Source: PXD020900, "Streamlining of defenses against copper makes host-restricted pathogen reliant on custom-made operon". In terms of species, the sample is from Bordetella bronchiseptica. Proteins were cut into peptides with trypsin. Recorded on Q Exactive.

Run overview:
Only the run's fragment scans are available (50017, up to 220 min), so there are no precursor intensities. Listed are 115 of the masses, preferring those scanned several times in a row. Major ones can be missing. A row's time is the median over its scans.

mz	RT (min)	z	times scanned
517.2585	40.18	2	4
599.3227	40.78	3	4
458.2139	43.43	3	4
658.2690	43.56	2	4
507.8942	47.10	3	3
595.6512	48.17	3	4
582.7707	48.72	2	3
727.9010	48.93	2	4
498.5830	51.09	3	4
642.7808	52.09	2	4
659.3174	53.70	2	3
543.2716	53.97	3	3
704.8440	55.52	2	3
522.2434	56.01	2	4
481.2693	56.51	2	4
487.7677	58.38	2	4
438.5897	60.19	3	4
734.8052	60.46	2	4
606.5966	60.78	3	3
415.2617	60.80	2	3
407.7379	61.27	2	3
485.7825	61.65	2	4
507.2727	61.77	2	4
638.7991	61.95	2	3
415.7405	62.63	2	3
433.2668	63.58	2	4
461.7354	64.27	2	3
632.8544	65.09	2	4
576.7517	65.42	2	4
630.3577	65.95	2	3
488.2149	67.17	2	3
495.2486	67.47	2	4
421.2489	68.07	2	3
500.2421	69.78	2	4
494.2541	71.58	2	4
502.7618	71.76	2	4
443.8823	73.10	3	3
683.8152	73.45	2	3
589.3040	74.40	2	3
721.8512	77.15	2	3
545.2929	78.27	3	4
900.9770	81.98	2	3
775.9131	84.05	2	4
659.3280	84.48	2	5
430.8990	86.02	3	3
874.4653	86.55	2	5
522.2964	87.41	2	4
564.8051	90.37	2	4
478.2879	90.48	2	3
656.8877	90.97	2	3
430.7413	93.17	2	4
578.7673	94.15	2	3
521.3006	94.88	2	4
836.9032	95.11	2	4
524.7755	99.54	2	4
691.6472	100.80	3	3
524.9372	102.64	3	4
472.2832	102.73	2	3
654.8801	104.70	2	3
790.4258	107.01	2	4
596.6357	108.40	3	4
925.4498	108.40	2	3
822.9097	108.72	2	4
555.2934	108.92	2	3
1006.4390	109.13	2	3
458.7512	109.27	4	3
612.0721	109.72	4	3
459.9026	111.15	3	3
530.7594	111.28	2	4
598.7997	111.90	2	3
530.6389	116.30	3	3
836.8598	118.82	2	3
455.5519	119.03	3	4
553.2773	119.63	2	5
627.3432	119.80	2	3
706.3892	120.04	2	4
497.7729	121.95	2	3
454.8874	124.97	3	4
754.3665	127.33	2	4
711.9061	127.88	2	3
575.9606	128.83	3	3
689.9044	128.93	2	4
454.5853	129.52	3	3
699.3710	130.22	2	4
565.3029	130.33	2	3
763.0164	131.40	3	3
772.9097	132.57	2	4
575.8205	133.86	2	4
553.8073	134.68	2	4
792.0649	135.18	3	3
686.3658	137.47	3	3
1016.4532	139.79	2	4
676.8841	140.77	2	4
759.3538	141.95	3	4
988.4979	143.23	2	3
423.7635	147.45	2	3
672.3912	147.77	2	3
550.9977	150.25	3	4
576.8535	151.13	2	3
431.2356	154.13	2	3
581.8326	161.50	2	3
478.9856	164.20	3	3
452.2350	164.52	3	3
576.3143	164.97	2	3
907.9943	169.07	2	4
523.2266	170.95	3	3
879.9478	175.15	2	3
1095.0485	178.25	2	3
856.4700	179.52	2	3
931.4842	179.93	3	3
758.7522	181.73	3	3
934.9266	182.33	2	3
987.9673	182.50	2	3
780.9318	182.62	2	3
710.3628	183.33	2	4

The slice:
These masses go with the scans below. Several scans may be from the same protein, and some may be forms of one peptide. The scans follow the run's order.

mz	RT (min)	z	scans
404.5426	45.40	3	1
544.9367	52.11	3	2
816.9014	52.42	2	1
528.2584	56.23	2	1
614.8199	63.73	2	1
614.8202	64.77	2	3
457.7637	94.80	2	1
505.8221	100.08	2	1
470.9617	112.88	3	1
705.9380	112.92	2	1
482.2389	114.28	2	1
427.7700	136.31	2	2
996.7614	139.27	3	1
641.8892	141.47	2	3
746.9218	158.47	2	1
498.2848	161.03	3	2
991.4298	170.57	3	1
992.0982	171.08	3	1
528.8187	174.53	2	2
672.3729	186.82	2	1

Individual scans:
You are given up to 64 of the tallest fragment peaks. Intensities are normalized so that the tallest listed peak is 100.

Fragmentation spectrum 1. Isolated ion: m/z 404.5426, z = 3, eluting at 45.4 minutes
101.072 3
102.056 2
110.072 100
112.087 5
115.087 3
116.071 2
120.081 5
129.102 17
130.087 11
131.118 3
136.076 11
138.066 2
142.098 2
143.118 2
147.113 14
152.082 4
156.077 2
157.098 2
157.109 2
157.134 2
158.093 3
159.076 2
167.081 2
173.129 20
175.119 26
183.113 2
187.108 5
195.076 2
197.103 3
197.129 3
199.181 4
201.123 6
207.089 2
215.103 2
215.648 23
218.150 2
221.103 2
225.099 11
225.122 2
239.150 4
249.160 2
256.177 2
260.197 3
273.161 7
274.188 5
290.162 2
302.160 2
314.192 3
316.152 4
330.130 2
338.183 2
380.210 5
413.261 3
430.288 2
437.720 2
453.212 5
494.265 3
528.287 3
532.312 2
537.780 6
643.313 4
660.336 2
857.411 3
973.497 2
Matches:
1. HSIDVDDVRR [99%]
From: Recombination-associated protein RdgC (rdgC, Q7WKP4)
Ions assigned: {"175.119": "y1 +R", "430.288": "y3 +VR", "215.648": "y3++", "273.161": "y4++ +D", "660.336": "y5 +D", "380.210": "y6++ +V", "437.720": "y7++ +D", "494.265": "y8++ +I", "537.780": "y9++ +S", "225.099": "b2 +HS", "338.183": "b3 +I", "453.212": "b4 +D", "157.109": "y1-H2O", "158.093": "y1-NH3", "314.192": "y2-NH3", "413.261": "y3-NH3", "528.287": "y4-NH3", "643.313": "y5-NH3", "857.411": "y7-NH3", "207.089": "b2-H2O", "197.103": "a2", "173.129": "internal SI-CO", "183.113": "internal SI-H2O", "187.108": "internal DV-CO", "201.123": "internal SI", "215.103": "internal DV", "256.177": "internal VR", "316.152": "internal SID", "330.130": "internal DVD", "110.072": "H immonium", "112.087": "R-NH3 immonium"}

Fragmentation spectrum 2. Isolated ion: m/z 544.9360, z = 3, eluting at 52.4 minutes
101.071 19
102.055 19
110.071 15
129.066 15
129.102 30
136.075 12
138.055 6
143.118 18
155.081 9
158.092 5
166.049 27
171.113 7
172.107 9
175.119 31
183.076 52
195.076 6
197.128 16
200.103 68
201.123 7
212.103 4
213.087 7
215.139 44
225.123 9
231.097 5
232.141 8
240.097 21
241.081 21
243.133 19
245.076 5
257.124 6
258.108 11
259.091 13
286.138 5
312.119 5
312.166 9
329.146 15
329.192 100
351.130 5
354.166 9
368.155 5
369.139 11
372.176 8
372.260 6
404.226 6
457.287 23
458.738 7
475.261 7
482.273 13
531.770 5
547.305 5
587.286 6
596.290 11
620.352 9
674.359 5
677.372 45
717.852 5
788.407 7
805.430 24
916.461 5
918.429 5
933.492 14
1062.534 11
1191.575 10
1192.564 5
Matches:
1. AQEIEEQQGYKPGR [99%]
From: Recombination-associated protein RdgC (rdgC, Q7WKP4)
Ions assigned: {"175.119": "y1 +R", "232.141": "y2 +G", "329.192": "y3 +P", "457.287": "y4 +K", "620.352": "y5 +Y", "677.372": "y6 +G", "805.430": "y7 +Q", "933.492": "y8 +Q", "1062.534": "y9 +E", "531.770": "y9++", "1191.575": "y10 +E", "596.290": "y10++", "200.103": "b2 +AQ", "329.146": "b3 +E", "158.092": "y1-NH3", "312.166": "y3-NH3", "788.407": "y7-NH3", "916.461": "y8-NH3", "458.738": "y8-NH3++", "587.286": "y10-H2O++", "183.076": "b2-NH3", "312.119": "b3-NH3", "172.107": "a2", "155.081": "internal PG", "215.139": "internal EI-CO", "225.123": "internal EI-H2O", "231.097": "internal EE-CO", "240.097": "internal QE-H2O", "241.081": "internal EE-H2O", "243.133": "internal EI", "257.124": "internal QQ", "258.108": "internal QE", "259.091": "internal EE", "354.166": "internal EIE-H2O", "372.176": "internal EIE", "101.071": "Q immonium", "102.055": "E immonium", "136.075": "Y immonium"}
Likely also present: GLDEQAAASAR, charge 2, m/z 544.77; its peaks: b2 171.113, b3 286.138, y4 404.226, y5 475.261, y7 674.359, y9 918.429

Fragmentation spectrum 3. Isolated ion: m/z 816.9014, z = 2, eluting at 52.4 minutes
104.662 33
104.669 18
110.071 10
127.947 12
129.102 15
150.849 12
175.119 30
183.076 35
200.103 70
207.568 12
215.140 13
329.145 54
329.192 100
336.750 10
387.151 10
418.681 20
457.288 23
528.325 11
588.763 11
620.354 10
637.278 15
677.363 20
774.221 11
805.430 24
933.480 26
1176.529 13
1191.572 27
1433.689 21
Same neutral mass as scan 2, at another charge and at about the same time. Recurring here: that scan's y1, y3, y4, y5, y6, y7, y8 and y10.
Matches:
1. AQEIEEQQGYKPGR [99%]
From: Recombination-associated protein RdgC (rdgC, Q7WKP4)
Ions assigned: {"175.119": "y1 +R", "329.192": "y3 +PG", "457.288": "y4 +K", "620.354": "y5 +Y", "677.363": "y6 +G", "805.430": "y7 +Q", "933.480": "y8 +Q", "1191.572": "y10 +EE", "1433.689": "y12 +EI", "200.103": "b2 +AQ", "329.145": "b3 +E", "1176.529": "b10", "183.076": "b2-NH3", "387.151": "internal EEQ"}

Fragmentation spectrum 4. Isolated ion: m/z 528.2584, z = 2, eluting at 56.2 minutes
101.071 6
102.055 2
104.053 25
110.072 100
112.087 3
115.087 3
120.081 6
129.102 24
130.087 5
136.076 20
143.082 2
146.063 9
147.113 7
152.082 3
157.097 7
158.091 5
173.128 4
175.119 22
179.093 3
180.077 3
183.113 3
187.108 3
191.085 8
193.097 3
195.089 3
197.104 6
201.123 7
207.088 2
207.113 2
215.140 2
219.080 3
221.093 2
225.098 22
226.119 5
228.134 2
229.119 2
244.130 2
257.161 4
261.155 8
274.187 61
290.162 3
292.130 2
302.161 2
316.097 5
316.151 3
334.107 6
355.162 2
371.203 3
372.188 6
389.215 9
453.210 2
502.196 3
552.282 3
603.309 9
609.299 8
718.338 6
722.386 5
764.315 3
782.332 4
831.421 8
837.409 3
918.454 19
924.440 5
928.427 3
Against scan 1, the neutral mass is about 156.10 Da lighter. Shared peaks include that scan's b2, b4 and y1. Moved by the same mass, divided by the ion's charge: that scan's y3 to 274.187 (y2 here), y6++ to 302.161 (y5++ here).
Matches:
1. HSIDVDDVR [99%]
From: Recombination-associated protein RdgC (rdgC, Q7WKP4)
Ions assigned: {"175.119": "y1 +R", "274.187": "y2 +V", "389.215": "y3 +D", "603.309": "y5 +VD", "302.161": "y5++", "718.338": "y6 +D", "831.421": "y7 +I", "918.454": "y8 +S", "225.098": "b2 +HS", "453.210": "b4 +ID", "552.282": "b5 +V", "782.332": "b7 +DD", "158.091": "y1-NH3", "257.161": "y2-NH3", "371.203": "y3-H2O", "372.188": "y3-NH3", "207.088": "b2-H2O", "764.315": "b7-H2O", "197.104": "a2", "173.128": "internal SI-CO", "183.113": "internal SI-H2O", "201.123": "internal SI", "229.119": "internal ID", "316.151": "internal SID", "110.072": "H immonium", "112.087": "R-NH3 immonium"}

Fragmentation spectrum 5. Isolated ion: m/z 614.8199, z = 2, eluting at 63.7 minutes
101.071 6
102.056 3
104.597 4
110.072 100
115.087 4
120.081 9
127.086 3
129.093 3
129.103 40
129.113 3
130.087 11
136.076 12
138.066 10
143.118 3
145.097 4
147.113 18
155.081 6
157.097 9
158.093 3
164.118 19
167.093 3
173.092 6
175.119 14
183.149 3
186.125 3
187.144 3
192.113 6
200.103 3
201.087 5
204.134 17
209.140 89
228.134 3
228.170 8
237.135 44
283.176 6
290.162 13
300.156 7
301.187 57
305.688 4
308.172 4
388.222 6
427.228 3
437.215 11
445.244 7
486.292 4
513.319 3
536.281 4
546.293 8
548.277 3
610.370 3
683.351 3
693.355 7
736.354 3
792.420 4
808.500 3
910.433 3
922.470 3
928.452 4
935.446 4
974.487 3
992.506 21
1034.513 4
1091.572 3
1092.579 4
Matches:
1. HVQSGKRC(+57.02)TR [90%]
From: a variant or close relative of Recombination-associated protein RdgC (rdgC, Q7WKP4)
Ions assigned: {"175.119": "y1 +R", "992.506": "y8", "1091.572": "y9 +V", "546.293": "y9++", "237.135": "b2 +HV", "158.093": "y1-NH3", "974.487": "y8-H2O", "388.222": "b7-H2O++", "209.140": "a2", "186.125": "internal GK", "228.134": "internal VQ", "101.071": "Q immonium", "110.072": "H immonium", "129.113": "R immonium", "1092.579": "y9 13C"}

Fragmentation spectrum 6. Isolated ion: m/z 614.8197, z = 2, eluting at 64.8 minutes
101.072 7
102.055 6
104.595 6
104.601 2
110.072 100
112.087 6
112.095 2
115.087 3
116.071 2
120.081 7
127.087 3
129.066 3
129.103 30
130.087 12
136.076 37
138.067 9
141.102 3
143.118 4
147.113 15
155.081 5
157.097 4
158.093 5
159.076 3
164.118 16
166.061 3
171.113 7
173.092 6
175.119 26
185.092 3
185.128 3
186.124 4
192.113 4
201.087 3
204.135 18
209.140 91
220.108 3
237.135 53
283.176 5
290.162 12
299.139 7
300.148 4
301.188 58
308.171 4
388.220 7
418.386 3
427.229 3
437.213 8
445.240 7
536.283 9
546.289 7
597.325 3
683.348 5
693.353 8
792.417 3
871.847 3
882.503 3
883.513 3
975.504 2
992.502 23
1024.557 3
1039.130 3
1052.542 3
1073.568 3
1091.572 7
The same precursor as scan 5. The peaks in common include that scan's b2, y1, y8, y9 and y9++.
Matches:
1. HVQSGKRC(+57.02)TR [90%]
From: a variant or close relative of Recombination-associated protein RdgC (rdgC, Q7WKP4)
Ions assigned: {"175.119": "y1 +R", "992.502": "y8", "1091.572": "y9 +V", "546.289": "y9++", "237.135": "b2 +HV", "158.093": "y1-NH3", "1073.568": "y9-H2O", "388.220": "b7-H2O++", "209.140": "a2", "186.124": "internal GK", "101.072": "Q immonium", "110.072": "H immonium", "112.087": "R-NH3 immonium"}

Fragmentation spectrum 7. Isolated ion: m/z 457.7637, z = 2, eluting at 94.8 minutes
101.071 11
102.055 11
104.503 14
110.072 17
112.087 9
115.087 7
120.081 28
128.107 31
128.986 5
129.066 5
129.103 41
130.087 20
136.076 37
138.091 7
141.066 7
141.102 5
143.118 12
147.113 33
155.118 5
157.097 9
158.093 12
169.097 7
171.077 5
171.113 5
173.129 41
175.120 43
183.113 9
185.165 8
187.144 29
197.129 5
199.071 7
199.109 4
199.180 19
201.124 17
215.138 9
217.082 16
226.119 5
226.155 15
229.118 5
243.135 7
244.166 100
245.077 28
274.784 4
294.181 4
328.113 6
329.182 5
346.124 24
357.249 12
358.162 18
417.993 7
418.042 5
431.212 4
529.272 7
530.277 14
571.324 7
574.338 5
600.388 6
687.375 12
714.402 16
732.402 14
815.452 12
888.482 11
Matches:
1. VTDELLPK [99%]
From: Recombination-associated protein RdgC (rdgC, Q7WKP4)
Ions assigned: {"147.113": "y1 +K", "244.166": "y2 +P", "357.249": "y3 +L", "714.402": "y6 +DEL", "815.452": "y7 +T", "201.124": "b2 +VT", "129.103": "y1-H2O", "130.087": "y1-NH3", "226.155": "y2-H2O", "183.113": "b2-H2O", "173.129": "a2", "328.113": "internal TDE-H2O", "346.124": "internal TDE", "358.162": "internal DEL", "102.055": "E immonium"}

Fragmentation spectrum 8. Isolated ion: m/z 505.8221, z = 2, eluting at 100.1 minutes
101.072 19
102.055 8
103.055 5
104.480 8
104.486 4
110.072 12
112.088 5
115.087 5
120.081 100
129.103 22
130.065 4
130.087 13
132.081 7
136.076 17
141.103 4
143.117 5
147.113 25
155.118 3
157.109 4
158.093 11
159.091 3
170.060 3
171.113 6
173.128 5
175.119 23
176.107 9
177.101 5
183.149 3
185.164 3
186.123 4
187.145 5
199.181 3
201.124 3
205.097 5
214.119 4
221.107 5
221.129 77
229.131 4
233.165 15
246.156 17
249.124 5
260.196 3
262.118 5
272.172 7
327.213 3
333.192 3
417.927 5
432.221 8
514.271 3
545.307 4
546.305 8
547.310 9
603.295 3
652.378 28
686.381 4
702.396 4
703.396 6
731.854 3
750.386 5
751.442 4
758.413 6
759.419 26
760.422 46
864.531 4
Matches:
1. RVAPLDVLK [90%]
From: Recombination-associated protein RdgC (rdgC, Q7WKP4)
Ions assigned: {"147.113": "y1 +K", "260.196": "y2 +L", "327.213": "b3 +RVA", "652.378": "b6 +PLD", "751.442": "b7 +V", "864.531": "b8 +L", "129.103": "y1-H2O", "130.087": "y1-NH3", "112.088": "R-NH3 immonium"}

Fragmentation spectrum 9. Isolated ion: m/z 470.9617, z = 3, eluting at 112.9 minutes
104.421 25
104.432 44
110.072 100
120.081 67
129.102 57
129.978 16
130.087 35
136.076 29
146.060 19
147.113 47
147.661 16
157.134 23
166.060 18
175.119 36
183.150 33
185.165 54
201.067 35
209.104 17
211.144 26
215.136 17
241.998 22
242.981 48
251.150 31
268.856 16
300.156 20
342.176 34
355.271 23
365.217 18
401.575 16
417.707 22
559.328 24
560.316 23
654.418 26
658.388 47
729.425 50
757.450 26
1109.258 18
Matches:
1. KLLPTTVVNQVAK [90%]
From: Recombination-associated protein RdgC (rdgC, Q7WKP4)
Ions assigned: {"147.113": "y1 +K", "559.328": "y5", "658.388": "y6 +V", "757.450": "y7 +V", "355.271": "b3 +KLL", "654.418": "b6 +PTT", "129.102": "y1-H2O", "130.087": "y1-NH3"}

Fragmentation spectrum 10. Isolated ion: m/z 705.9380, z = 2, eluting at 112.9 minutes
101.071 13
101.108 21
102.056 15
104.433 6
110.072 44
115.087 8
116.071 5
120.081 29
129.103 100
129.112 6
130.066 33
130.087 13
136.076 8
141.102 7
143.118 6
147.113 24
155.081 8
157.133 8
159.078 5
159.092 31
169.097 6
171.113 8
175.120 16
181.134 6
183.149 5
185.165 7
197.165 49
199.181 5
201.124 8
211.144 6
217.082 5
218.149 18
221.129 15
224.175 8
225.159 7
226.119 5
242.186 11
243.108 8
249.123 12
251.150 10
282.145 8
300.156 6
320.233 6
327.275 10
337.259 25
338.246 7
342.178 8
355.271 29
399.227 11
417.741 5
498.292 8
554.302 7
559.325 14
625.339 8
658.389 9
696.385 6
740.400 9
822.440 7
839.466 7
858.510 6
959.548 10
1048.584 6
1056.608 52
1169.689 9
Same neutral mass as scan 9, in a different charge state and at about the same time. The peaks in common include that scan's b3, y1, y5 and y6.
Matches:
1. KLLPTTVVNQVAK [99%]
From: Recombination-associated protein RdgC (rdgC, Q7WKP4)
Ions assigned: {"147.113": "y1 +K", "218.149": "y2 +A", "559.325": "y5 +NQV", "658.389": "y6 +V", "858.510": "y8 +TV", "959.548": "y9 +T", "1056.608": "y10 +P", "1169.689": "y11 +L", "242.186": "b2 +KL", "355.271": "b3 +L", "129.103": "y1-H2O", "130.087": "y1-NH3", "201.124": "y2-NH3", "224.175": "b2-H2O", "225.159": "b2-NH3", "337.259": "b3-H2O", "338.246": "b3-NH3", "101.108": "a1", "327.275": "a3", "282.145": "internal PTT-H2O", "300.156": "internal PTT", "342.178": "internal VNQ", "399.227": "internal PTTV", "498.292": "internal PTTVV", "101.071": "Q immonium"}

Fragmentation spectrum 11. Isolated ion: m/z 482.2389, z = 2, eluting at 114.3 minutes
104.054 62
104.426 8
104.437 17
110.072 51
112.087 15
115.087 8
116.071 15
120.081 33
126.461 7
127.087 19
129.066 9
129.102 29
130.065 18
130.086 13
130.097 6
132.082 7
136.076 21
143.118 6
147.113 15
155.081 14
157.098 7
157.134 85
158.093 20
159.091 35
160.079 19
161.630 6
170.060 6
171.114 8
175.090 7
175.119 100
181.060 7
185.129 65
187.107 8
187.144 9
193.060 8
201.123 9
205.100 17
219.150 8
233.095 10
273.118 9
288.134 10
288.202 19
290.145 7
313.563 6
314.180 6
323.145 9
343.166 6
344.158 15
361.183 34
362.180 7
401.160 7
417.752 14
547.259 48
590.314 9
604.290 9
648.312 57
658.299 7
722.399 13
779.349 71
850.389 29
Matches:
1. LAMTWADR [99%]
From: Recombination-associated protein RdgC (rdgC, Q7WKP4)
Ions assigned: {"175.119": "y1 +R", "290.145": "y2 +D", "361.183": "y3 +A", "547.259": "y4 +W", "648.312": "y5 +T", "779.349": "y6 +M", "850.389": "y7 +A", "185.129": "b2 +LA", "158.093": "y1-NH3", "273.118": "y2-NH3", "344.158": "y3-NH3", "157.134": "a2", "205.100": "internal MT-CO", "233.095": "internal MT", "288.134": "internal TW", "104.054": "M immonium", "112.087": "R-NH3 immonium", "159.091": "W immonium"}

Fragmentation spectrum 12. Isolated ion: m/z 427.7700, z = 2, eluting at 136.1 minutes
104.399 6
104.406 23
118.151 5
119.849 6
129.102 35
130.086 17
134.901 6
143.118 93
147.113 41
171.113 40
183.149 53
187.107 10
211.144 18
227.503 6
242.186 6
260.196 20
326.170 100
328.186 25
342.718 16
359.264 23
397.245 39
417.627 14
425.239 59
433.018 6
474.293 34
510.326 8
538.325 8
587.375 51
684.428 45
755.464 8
Relative to scan 8, the neutral mass is about 156.10 Da lighter. Shared peaks include scan 8's y1 and y2. Moved by the same mass: that scan's b3 to 171.113 (b2 here).
Matches:
1. VAPLDVLK [99%]
From: Recombination-associated protein RdgC (rdgC, Q7WKP4)
Ions assigned: {"147.113": "y1 +K", "260.196": "y2 +L", "359.264": "y3 +V", "474.293": "y4 +D", "587.375": "y5 +L", "684.428": "y6 +P", "342.718": "y6++", "755.464": "y7 +A", "171.113": "b2 +VA", "129.102": "y1-H2O", "130.086": "y1-NH3", "242.186": "y2-H2O", "143.118": "a2", "183.149": "internal PL-CO", "211.144": "internal PL", "326.170": "internal PLD", "328.186": "internal LDV", "425.239": "internal PLDV", "538.325": "internal PLDVL"}

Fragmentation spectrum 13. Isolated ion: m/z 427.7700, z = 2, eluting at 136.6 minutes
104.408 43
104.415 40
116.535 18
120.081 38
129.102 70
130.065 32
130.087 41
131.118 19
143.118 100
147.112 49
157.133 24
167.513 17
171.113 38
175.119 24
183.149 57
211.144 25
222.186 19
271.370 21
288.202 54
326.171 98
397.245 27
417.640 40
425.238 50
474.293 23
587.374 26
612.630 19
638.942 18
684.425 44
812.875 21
The same precursor as scan 12. Recurring here: that scan's b2, y1, y4, y5 and y6.
Matches:
1. VAPLDVLK [99%]
From: Recombination-associated protein RdgC (rdgC, Q7WKP4)
Ions assigned: {"147.112": "y1 +K", "474.293": "y4 +DVL", "587.374": "y5 +L", "684.425": "y6 +P", "171.113": "b2 +VA", "129.102": "y1-H2O", "130.087": "y1-NH3", "143.118": "a2", "326.171": "internal PLD", "425.238": "internal PLDV"}

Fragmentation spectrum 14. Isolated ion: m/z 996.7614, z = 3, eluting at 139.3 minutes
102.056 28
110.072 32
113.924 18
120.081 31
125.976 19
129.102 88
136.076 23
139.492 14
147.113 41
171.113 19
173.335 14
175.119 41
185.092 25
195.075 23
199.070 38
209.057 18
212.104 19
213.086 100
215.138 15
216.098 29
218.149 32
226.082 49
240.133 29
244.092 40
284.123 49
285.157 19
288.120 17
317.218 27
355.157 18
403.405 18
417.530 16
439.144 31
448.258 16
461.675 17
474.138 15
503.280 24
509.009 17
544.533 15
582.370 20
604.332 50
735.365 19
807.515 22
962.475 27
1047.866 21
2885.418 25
Matches:
1. ENPDAATQNDDEKFDSDM(+15.99)TLMTGEVAK [90%]
From: Recombination-associated protein RdgC (rdgC, Q7WKP4)
Ions assigned: {"147.113": "y1 +K", "218.149": "y2 +A", "317.218": "y3 +V", "503.280": "y5 +GE", "604.332": "y6 +T", "735.365": "y7 +M", "244.092": "b2 +EN", "129.102": "y1-H2O", "226.082": "b2-H2O", "439.144": "b4-NH3", "102.056": "a1", "216.098": "a2", "284.123": "internal PDA", "288.120": "internal TGE", "355.157": "internal PDAA", "120.081": "F immonium"}

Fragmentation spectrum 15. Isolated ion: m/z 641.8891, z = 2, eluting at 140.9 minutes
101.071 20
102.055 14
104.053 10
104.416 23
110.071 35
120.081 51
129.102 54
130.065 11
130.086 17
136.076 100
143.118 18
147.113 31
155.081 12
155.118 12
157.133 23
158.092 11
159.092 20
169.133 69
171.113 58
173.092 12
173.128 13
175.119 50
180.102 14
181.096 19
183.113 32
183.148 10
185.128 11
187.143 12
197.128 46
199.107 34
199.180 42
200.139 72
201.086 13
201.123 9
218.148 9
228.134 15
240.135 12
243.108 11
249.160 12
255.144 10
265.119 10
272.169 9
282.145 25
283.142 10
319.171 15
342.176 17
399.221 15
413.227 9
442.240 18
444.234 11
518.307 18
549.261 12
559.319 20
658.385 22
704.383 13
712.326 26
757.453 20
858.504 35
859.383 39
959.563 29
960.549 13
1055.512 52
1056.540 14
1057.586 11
Relative to scan 10, this peptide measures about 128.10 Da lighter. Recurring here: scan 10's y1, y2, y5, y6, y8 and y9.
Matches:
1. LLPTTVVNQVAK [99%]
From: Recombination-associated protein RdgC (rdgC, Q7WKP4)
Ions assigned: {"147.113": "y1 +K", "218.148": "y2 +A", "559.319": "y5 +NQV", "658.385": "y6 +V", "757.453": "y7 +V", "858.504": "y8 +T", "959.563": "y9 +T", "129.102": "y1-H2O", "130.086": "y1-NH3", "200.139": "y2-H2O", "201.123": "y2-NH3", "199.180": "a2", "101.071": "Q immonium"}
Likely also present: NLPVFYTESGR, charge 2, m/z 641.82; its peaks: y1 175.119, b2 228.134, y3 319.171, y5 549.261, y6 712.326, y9 1055.512

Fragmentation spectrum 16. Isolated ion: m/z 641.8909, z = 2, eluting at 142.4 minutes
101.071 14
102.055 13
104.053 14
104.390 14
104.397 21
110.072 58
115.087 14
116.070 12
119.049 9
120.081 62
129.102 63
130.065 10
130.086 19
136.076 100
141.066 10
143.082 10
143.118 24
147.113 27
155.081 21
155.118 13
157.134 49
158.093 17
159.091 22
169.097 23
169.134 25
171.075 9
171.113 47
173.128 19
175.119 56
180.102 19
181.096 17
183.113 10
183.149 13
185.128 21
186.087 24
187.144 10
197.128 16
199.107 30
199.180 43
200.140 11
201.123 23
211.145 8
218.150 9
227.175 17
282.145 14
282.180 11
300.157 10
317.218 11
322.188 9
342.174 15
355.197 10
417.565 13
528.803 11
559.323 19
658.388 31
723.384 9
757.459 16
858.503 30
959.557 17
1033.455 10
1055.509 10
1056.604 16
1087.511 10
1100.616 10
Same precursor as scan 15. The peaks in common include that scan's y1, y2, y5, y6, y7, y8 and y9.
Matches:
1. LLPTTVVNQVAK [99%]
From: Recombination-associated protein RdgC (rdgC, Q7WKP4)
Ions assigned: {"147.113": "y1 +K", "218.150": "y2 +A", "317.218": "y3 +V", "559.323": "y5 +NQ", "658.388": "y6 +V", "757.459": "y7 +V", "858.503": "y8 +T", "959.557": "y9 +T", "1056.604": "y10 +P", "528.803": "y10++", "227.175": "b2 +LL", "129.102": "y1-H2O", "130.086": "y1-NH3", "200.140": "y2-H2O", "201.123": "y2-NH3", "199.180": "a2", "282.145": "internal PTT-H2O", "300.157": "internal PTT", "342.174": "internal VNQ", "101.071": "Q immonium"}

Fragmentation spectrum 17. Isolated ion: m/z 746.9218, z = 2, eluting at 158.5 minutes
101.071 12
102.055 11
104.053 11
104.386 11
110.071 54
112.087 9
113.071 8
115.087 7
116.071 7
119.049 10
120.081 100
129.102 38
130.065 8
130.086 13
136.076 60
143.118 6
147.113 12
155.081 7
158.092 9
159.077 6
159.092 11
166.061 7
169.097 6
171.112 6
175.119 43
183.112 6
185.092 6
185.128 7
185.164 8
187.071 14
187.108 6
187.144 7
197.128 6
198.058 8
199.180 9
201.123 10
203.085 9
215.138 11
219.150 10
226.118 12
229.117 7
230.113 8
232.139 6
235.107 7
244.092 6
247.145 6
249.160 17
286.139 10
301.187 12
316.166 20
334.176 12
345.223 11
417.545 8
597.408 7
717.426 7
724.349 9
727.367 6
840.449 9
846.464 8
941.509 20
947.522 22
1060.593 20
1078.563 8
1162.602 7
Matches:
1. VSFVLTESLDVKR [99%]
From: Recombination-associated protein RdgC (rdgC, Q7WKP4)
Ions assigned: {"175.119": "y1 +R", "717.426": "y6", "846.464": "y7 +E", "947.522": "y8 +T", "1060.593": "y9 +L", "187.108": "b2 +VS", "334.176": "b3 +F", "158.092": "y1-NH3", "169.097": "b2-H2O", "316.166": "b3-H2O", "102.055": "E immonium", "112.087": "R-NH3 immonium", "120.081": "F immonium"}

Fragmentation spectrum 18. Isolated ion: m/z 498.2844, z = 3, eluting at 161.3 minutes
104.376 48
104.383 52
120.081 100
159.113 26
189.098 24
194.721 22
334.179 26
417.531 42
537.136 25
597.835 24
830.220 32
Matches:
1. VSFVLTESLDVKR [60%]
2. other [40%]
From: Recombination-associated protein RdgC (rdgC, Q7WKP4), if the peptide is right
Ions assigned: {"334.179": "b3 +VSF", "159.113": "a2", "120.081": "F immonium"}

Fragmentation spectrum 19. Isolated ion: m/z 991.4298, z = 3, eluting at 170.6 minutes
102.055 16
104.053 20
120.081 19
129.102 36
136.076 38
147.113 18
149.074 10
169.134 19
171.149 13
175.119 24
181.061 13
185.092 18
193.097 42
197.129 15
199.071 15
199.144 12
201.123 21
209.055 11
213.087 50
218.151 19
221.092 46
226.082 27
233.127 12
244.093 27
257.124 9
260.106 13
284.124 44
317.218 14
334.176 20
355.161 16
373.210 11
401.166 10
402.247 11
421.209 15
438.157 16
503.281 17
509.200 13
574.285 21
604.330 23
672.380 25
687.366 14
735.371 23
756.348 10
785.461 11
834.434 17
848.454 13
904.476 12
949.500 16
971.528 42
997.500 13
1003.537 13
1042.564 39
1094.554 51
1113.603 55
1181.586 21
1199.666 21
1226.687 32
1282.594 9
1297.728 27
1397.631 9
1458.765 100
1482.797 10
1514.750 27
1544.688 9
Against scan 14, the neutral mass is about 15.99 Da lighter. Shared peaks include scan 14's b2, y1, y2, y3, y5, y6 and y7.
Matches:
1. ENPDAATQNDDEKFDSDMTLMTGEVAK [90%]
From: Recombination-associated protein RdgC (rdgC, Q7WKP4)
Ions assigned: {"147.113": "y1 +K", "218.151": "y2 +A", "317.218": "y3 +V", "503.281": "y5 +GE", "604.330": "y6 +T", "735.371": "y7 +M", "848.454": "y8 +L", "949.500": "y9 +T", "1282.594": "y12 +SDM", "1397.631": "y13 +D", "1544.688": "y14 +F", "244.093": "b2 +EN", "129.102": "y1-H2O", "201.123": "y2-NH3", "226.082": "b2-H2O", "438.157": "b4-H2O", "509.200": "b5-H2O", "102.055": "a1", "284.124": "internal PDA", "355.161": "internal PDAA", "104.053": "M immonium", "120.081": "F immonium"}
Likely also present: VVDDAGQALAAGEIGNVQVR, charge 2, m/z 991.52; its peaks: y1 175.119, b2 199.144, y3 402.247, y6 672.380, b8 756.348, y7 785.461, y9 971.528, y10 1042.564, y11 1113.603, y12 1226.687, y13 1297.728, y15 1482.797

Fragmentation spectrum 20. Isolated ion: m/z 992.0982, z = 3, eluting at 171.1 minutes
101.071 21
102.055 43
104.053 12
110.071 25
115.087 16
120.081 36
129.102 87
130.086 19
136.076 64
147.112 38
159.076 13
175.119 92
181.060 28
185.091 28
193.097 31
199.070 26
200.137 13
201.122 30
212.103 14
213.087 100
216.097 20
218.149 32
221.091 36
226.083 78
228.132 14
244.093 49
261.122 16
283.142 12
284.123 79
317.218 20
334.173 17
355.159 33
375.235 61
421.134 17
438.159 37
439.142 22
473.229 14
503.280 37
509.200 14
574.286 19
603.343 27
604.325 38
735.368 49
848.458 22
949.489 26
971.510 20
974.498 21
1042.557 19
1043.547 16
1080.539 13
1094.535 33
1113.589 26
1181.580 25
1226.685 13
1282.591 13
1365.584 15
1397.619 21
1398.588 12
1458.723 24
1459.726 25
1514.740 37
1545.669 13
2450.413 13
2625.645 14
Matches:
1. ENPDAATQNDDEKFDSDMTLMTGEVAK selected as M+2 [70%]
2. ENPDAATQN(+0.98)DDEKFDSDMTLMTGEVAK selected as M+1 [15%]
3. other [15%]
The 1 Da shift has two readings: isotope or deamidation.
From: Recombination-associated protein RdgC (rdgC, Q7WKP4)
Ions assigned, taking the likeliest candidate: {"147.112": "y1 +K", "218.149": "y2 +A", "317.218": "y3 +V", "503.280": "y5 +GE", "604.325": "y6 +T", "735.368": "y7 +M", "848.458": "y8 +L", "949.489": "y9 +T", "1080.539": "y10 +M", "1282.591": "y12 +SD", "1397.619": "y13 +D", "244.093": "b2 +EN", "129.102": "y1-H2O", "130.086": "y1-NH3", "200.137": "y2-H2O", "201.122": "y2-NH3", "226.083": "b2-H2O", "438.159": "b4-H2O", "439.142": "b4-NH3", "509.200": "b5-H2O", "102.055": "a1", "216.097": "a2", "284.123": "internal PDA", "355.159": "internal PDAA", "101.071": "Q immonium", "104.053": "M immonium", "120.081": "F immonium"}

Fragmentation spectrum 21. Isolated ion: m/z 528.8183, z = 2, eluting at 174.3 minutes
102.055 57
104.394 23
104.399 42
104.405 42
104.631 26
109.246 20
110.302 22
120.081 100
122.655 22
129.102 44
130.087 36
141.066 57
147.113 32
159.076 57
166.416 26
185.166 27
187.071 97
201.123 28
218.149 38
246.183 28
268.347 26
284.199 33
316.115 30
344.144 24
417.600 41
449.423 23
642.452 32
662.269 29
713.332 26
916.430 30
Matches:
1. ADEVIGLLVK [99%]
From: Recombination-associated protein RdgC (rdgC, Q7WKP4)
Ions assigned: {"147.113": "y1 +K", "246.183": "y2 +V", "642.452": "y6", "187.071": "b2 +AD", "316.115": "b3 +E", "129.102": "y1-H2O", "130.087": "y1-NH3", "159.076": "a2", "284.199": "internal IGL", "344.144": "internal DEV", "102.055": "E immonium"}

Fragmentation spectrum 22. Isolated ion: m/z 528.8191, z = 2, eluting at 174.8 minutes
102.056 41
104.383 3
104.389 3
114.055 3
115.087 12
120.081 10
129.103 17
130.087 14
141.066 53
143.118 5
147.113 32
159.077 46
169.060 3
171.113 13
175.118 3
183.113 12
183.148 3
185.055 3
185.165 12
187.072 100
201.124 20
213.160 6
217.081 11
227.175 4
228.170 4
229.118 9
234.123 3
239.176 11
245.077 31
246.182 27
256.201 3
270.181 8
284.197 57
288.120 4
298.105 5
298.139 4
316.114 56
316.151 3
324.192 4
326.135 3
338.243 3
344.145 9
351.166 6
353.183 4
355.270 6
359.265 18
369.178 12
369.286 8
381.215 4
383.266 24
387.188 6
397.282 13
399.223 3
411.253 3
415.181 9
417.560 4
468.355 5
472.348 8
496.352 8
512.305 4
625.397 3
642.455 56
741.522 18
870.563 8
The same precursor as scan 21. Shared peaks include that scan's b2, b3, y1, y2 and y6.
Matches:
1. ADEVIGLLVK [99%]
From: Recombination-associated protein RdgC (rdgC, Q7WKP4)
Ions assigned: {"147.113": "y1 +K", "246.182": "y2 +V", "359.265": "y3 +L", "472.348": "y4 +L", "642.455": "y6 +IG", "741.522": "y7 +V", "870.563": "y8 +E", "187.072": "b2 +AD", "316.114": "b3 +E", "415.181": "b4 +V", "129.103": "y1-H2O", "130.087": "y1-NH3", "228.170": "y2-H2O", "169.060": "b2-H2O", "298.105": "b3-H2O", "159.077": "a2", "288.120": "a3", "387.188": "a4", "143.118": "internal IG-CO", "171.113": "internal IG", "185.165": "internal VI-CO", "201.124": "internal EV-CO", "213.160": "internal VI", "217.081": "internal DE-CO", "227.175": "internal LL", "229.118": "internal EV", "245.077": "internal DE", "270.181": "internal VIG", "284.197": "internal IGL", "326.135": "internal DEV-H2O", "344.145": "internal DEV", "383.266": "internal VIGL", "397.282": "internal IGLL", "399.223": "internal EVIG", "102.056": "E immonium"}

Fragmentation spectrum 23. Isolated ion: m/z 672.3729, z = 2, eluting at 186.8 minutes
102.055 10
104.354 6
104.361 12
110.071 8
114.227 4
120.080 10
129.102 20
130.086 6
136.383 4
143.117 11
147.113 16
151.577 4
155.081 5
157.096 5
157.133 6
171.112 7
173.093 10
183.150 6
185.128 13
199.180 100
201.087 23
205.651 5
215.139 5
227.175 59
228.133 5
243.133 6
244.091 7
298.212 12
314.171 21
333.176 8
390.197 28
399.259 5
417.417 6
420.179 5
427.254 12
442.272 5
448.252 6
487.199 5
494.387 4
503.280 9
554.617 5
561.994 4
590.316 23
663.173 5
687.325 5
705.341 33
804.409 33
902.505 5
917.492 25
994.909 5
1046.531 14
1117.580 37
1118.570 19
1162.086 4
Matches:
1. LLAELVDSLGGEK [99%]
From: Recombination-associated protein RdgC (rdgC, Q7WKP4)
Ions assigned: {"147.113": "y1 +K", "333.176": "y3 +GE", "390.197": "y4 +G", "503.280": "y5 +L", "590.316": "y6 +S", "705.341": "y7 +D", "804.409": "y8 +V", "917.492": "y9 +L", "1046.531": "y10 +E", "1117.580": "y11 +A", "227.175": "b2 +LL", "298.212": "b3 +A", "427.254": "b4 +E", "129.102": "y1-H2O", "130.086": "y1-NH3", "687.325": "y7-H2O", "199.180": "a2", "399.259": "a4", "143.117": "internal LG-CO", "157.133": "internal LA-CO", "171.112": "internal LG", "173.093": "internal AE-CO", "185.128": "internal LA", "201.087": "internal AE", "215.139": "internal EL-CO", "228.133": "internal LGG", "243.133": "internal EL", "244.091": "internal GGE", "314.171": "internal LAE", "102.055": "E immonium"}

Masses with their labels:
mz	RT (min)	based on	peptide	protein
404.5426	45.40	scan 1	HSIDVDDVRR	rdgC
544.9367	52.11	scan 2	AQEIEEQQGYKPGR	rdgC
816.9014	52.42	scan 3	AQEIEEQQGYKPGR	rdgC
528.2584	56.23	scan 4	HSIDVDDVR	rdgC
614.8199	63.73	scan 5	HVQSGKRC(+57.02)TR	a variant or close relative of rdgC
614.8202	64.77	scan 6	HVQSGKRC(+57.02)TR	a variant or close relative of rdgC
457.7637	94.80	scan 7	VTDELLPK	rdgC
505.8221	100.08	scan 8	RVAPLDVLK	rdgC
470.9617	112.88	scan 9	KLLPTTVVNQVAK	rdgC
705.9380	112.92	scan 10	KLLPTTVVNQVAK	rdgC
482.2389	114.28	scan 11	LAMTWADR	rdgC
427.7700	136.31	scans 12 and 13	VAPLDVLK	rdgC
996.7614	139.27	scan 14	ENPDAATQNDDEKFDSDM(+15.99)TLMTGEVAK	rdgC
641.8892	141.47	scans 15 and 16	LLPTTVVNQVAK	rdgC
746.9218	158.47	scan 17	VSFVLTESLDVKR	rdgC
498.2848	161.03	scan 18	VSFVLTESLDVKR (uncertain)	rdgC, if the peptide is right
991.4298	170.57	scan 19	ENPDAATQNDDEKFDSDMTLMTGEVAK	rdgC
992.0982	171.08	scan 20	ENPDAATQNDDEKFDSDMTLMTGEVAK selected as M+2 (uncertain)	rdgC
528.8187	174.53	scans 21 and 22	ADEVIGLLVK	rdgC
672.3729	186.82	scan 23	LLAELVDSLGGEK	rdgC

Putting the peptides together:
- Scans 1, 2, 3, 4, 5, 6, 7, 8, 9, 10, 11, 12, 13, 14, 15, 16, 17, 19, 20, 21, 22 and 23: 14 peptides of Recombination-associated protein RdgC (rdgC, Q7WKP4) or of its close relatives. Scan 18 may belong here too.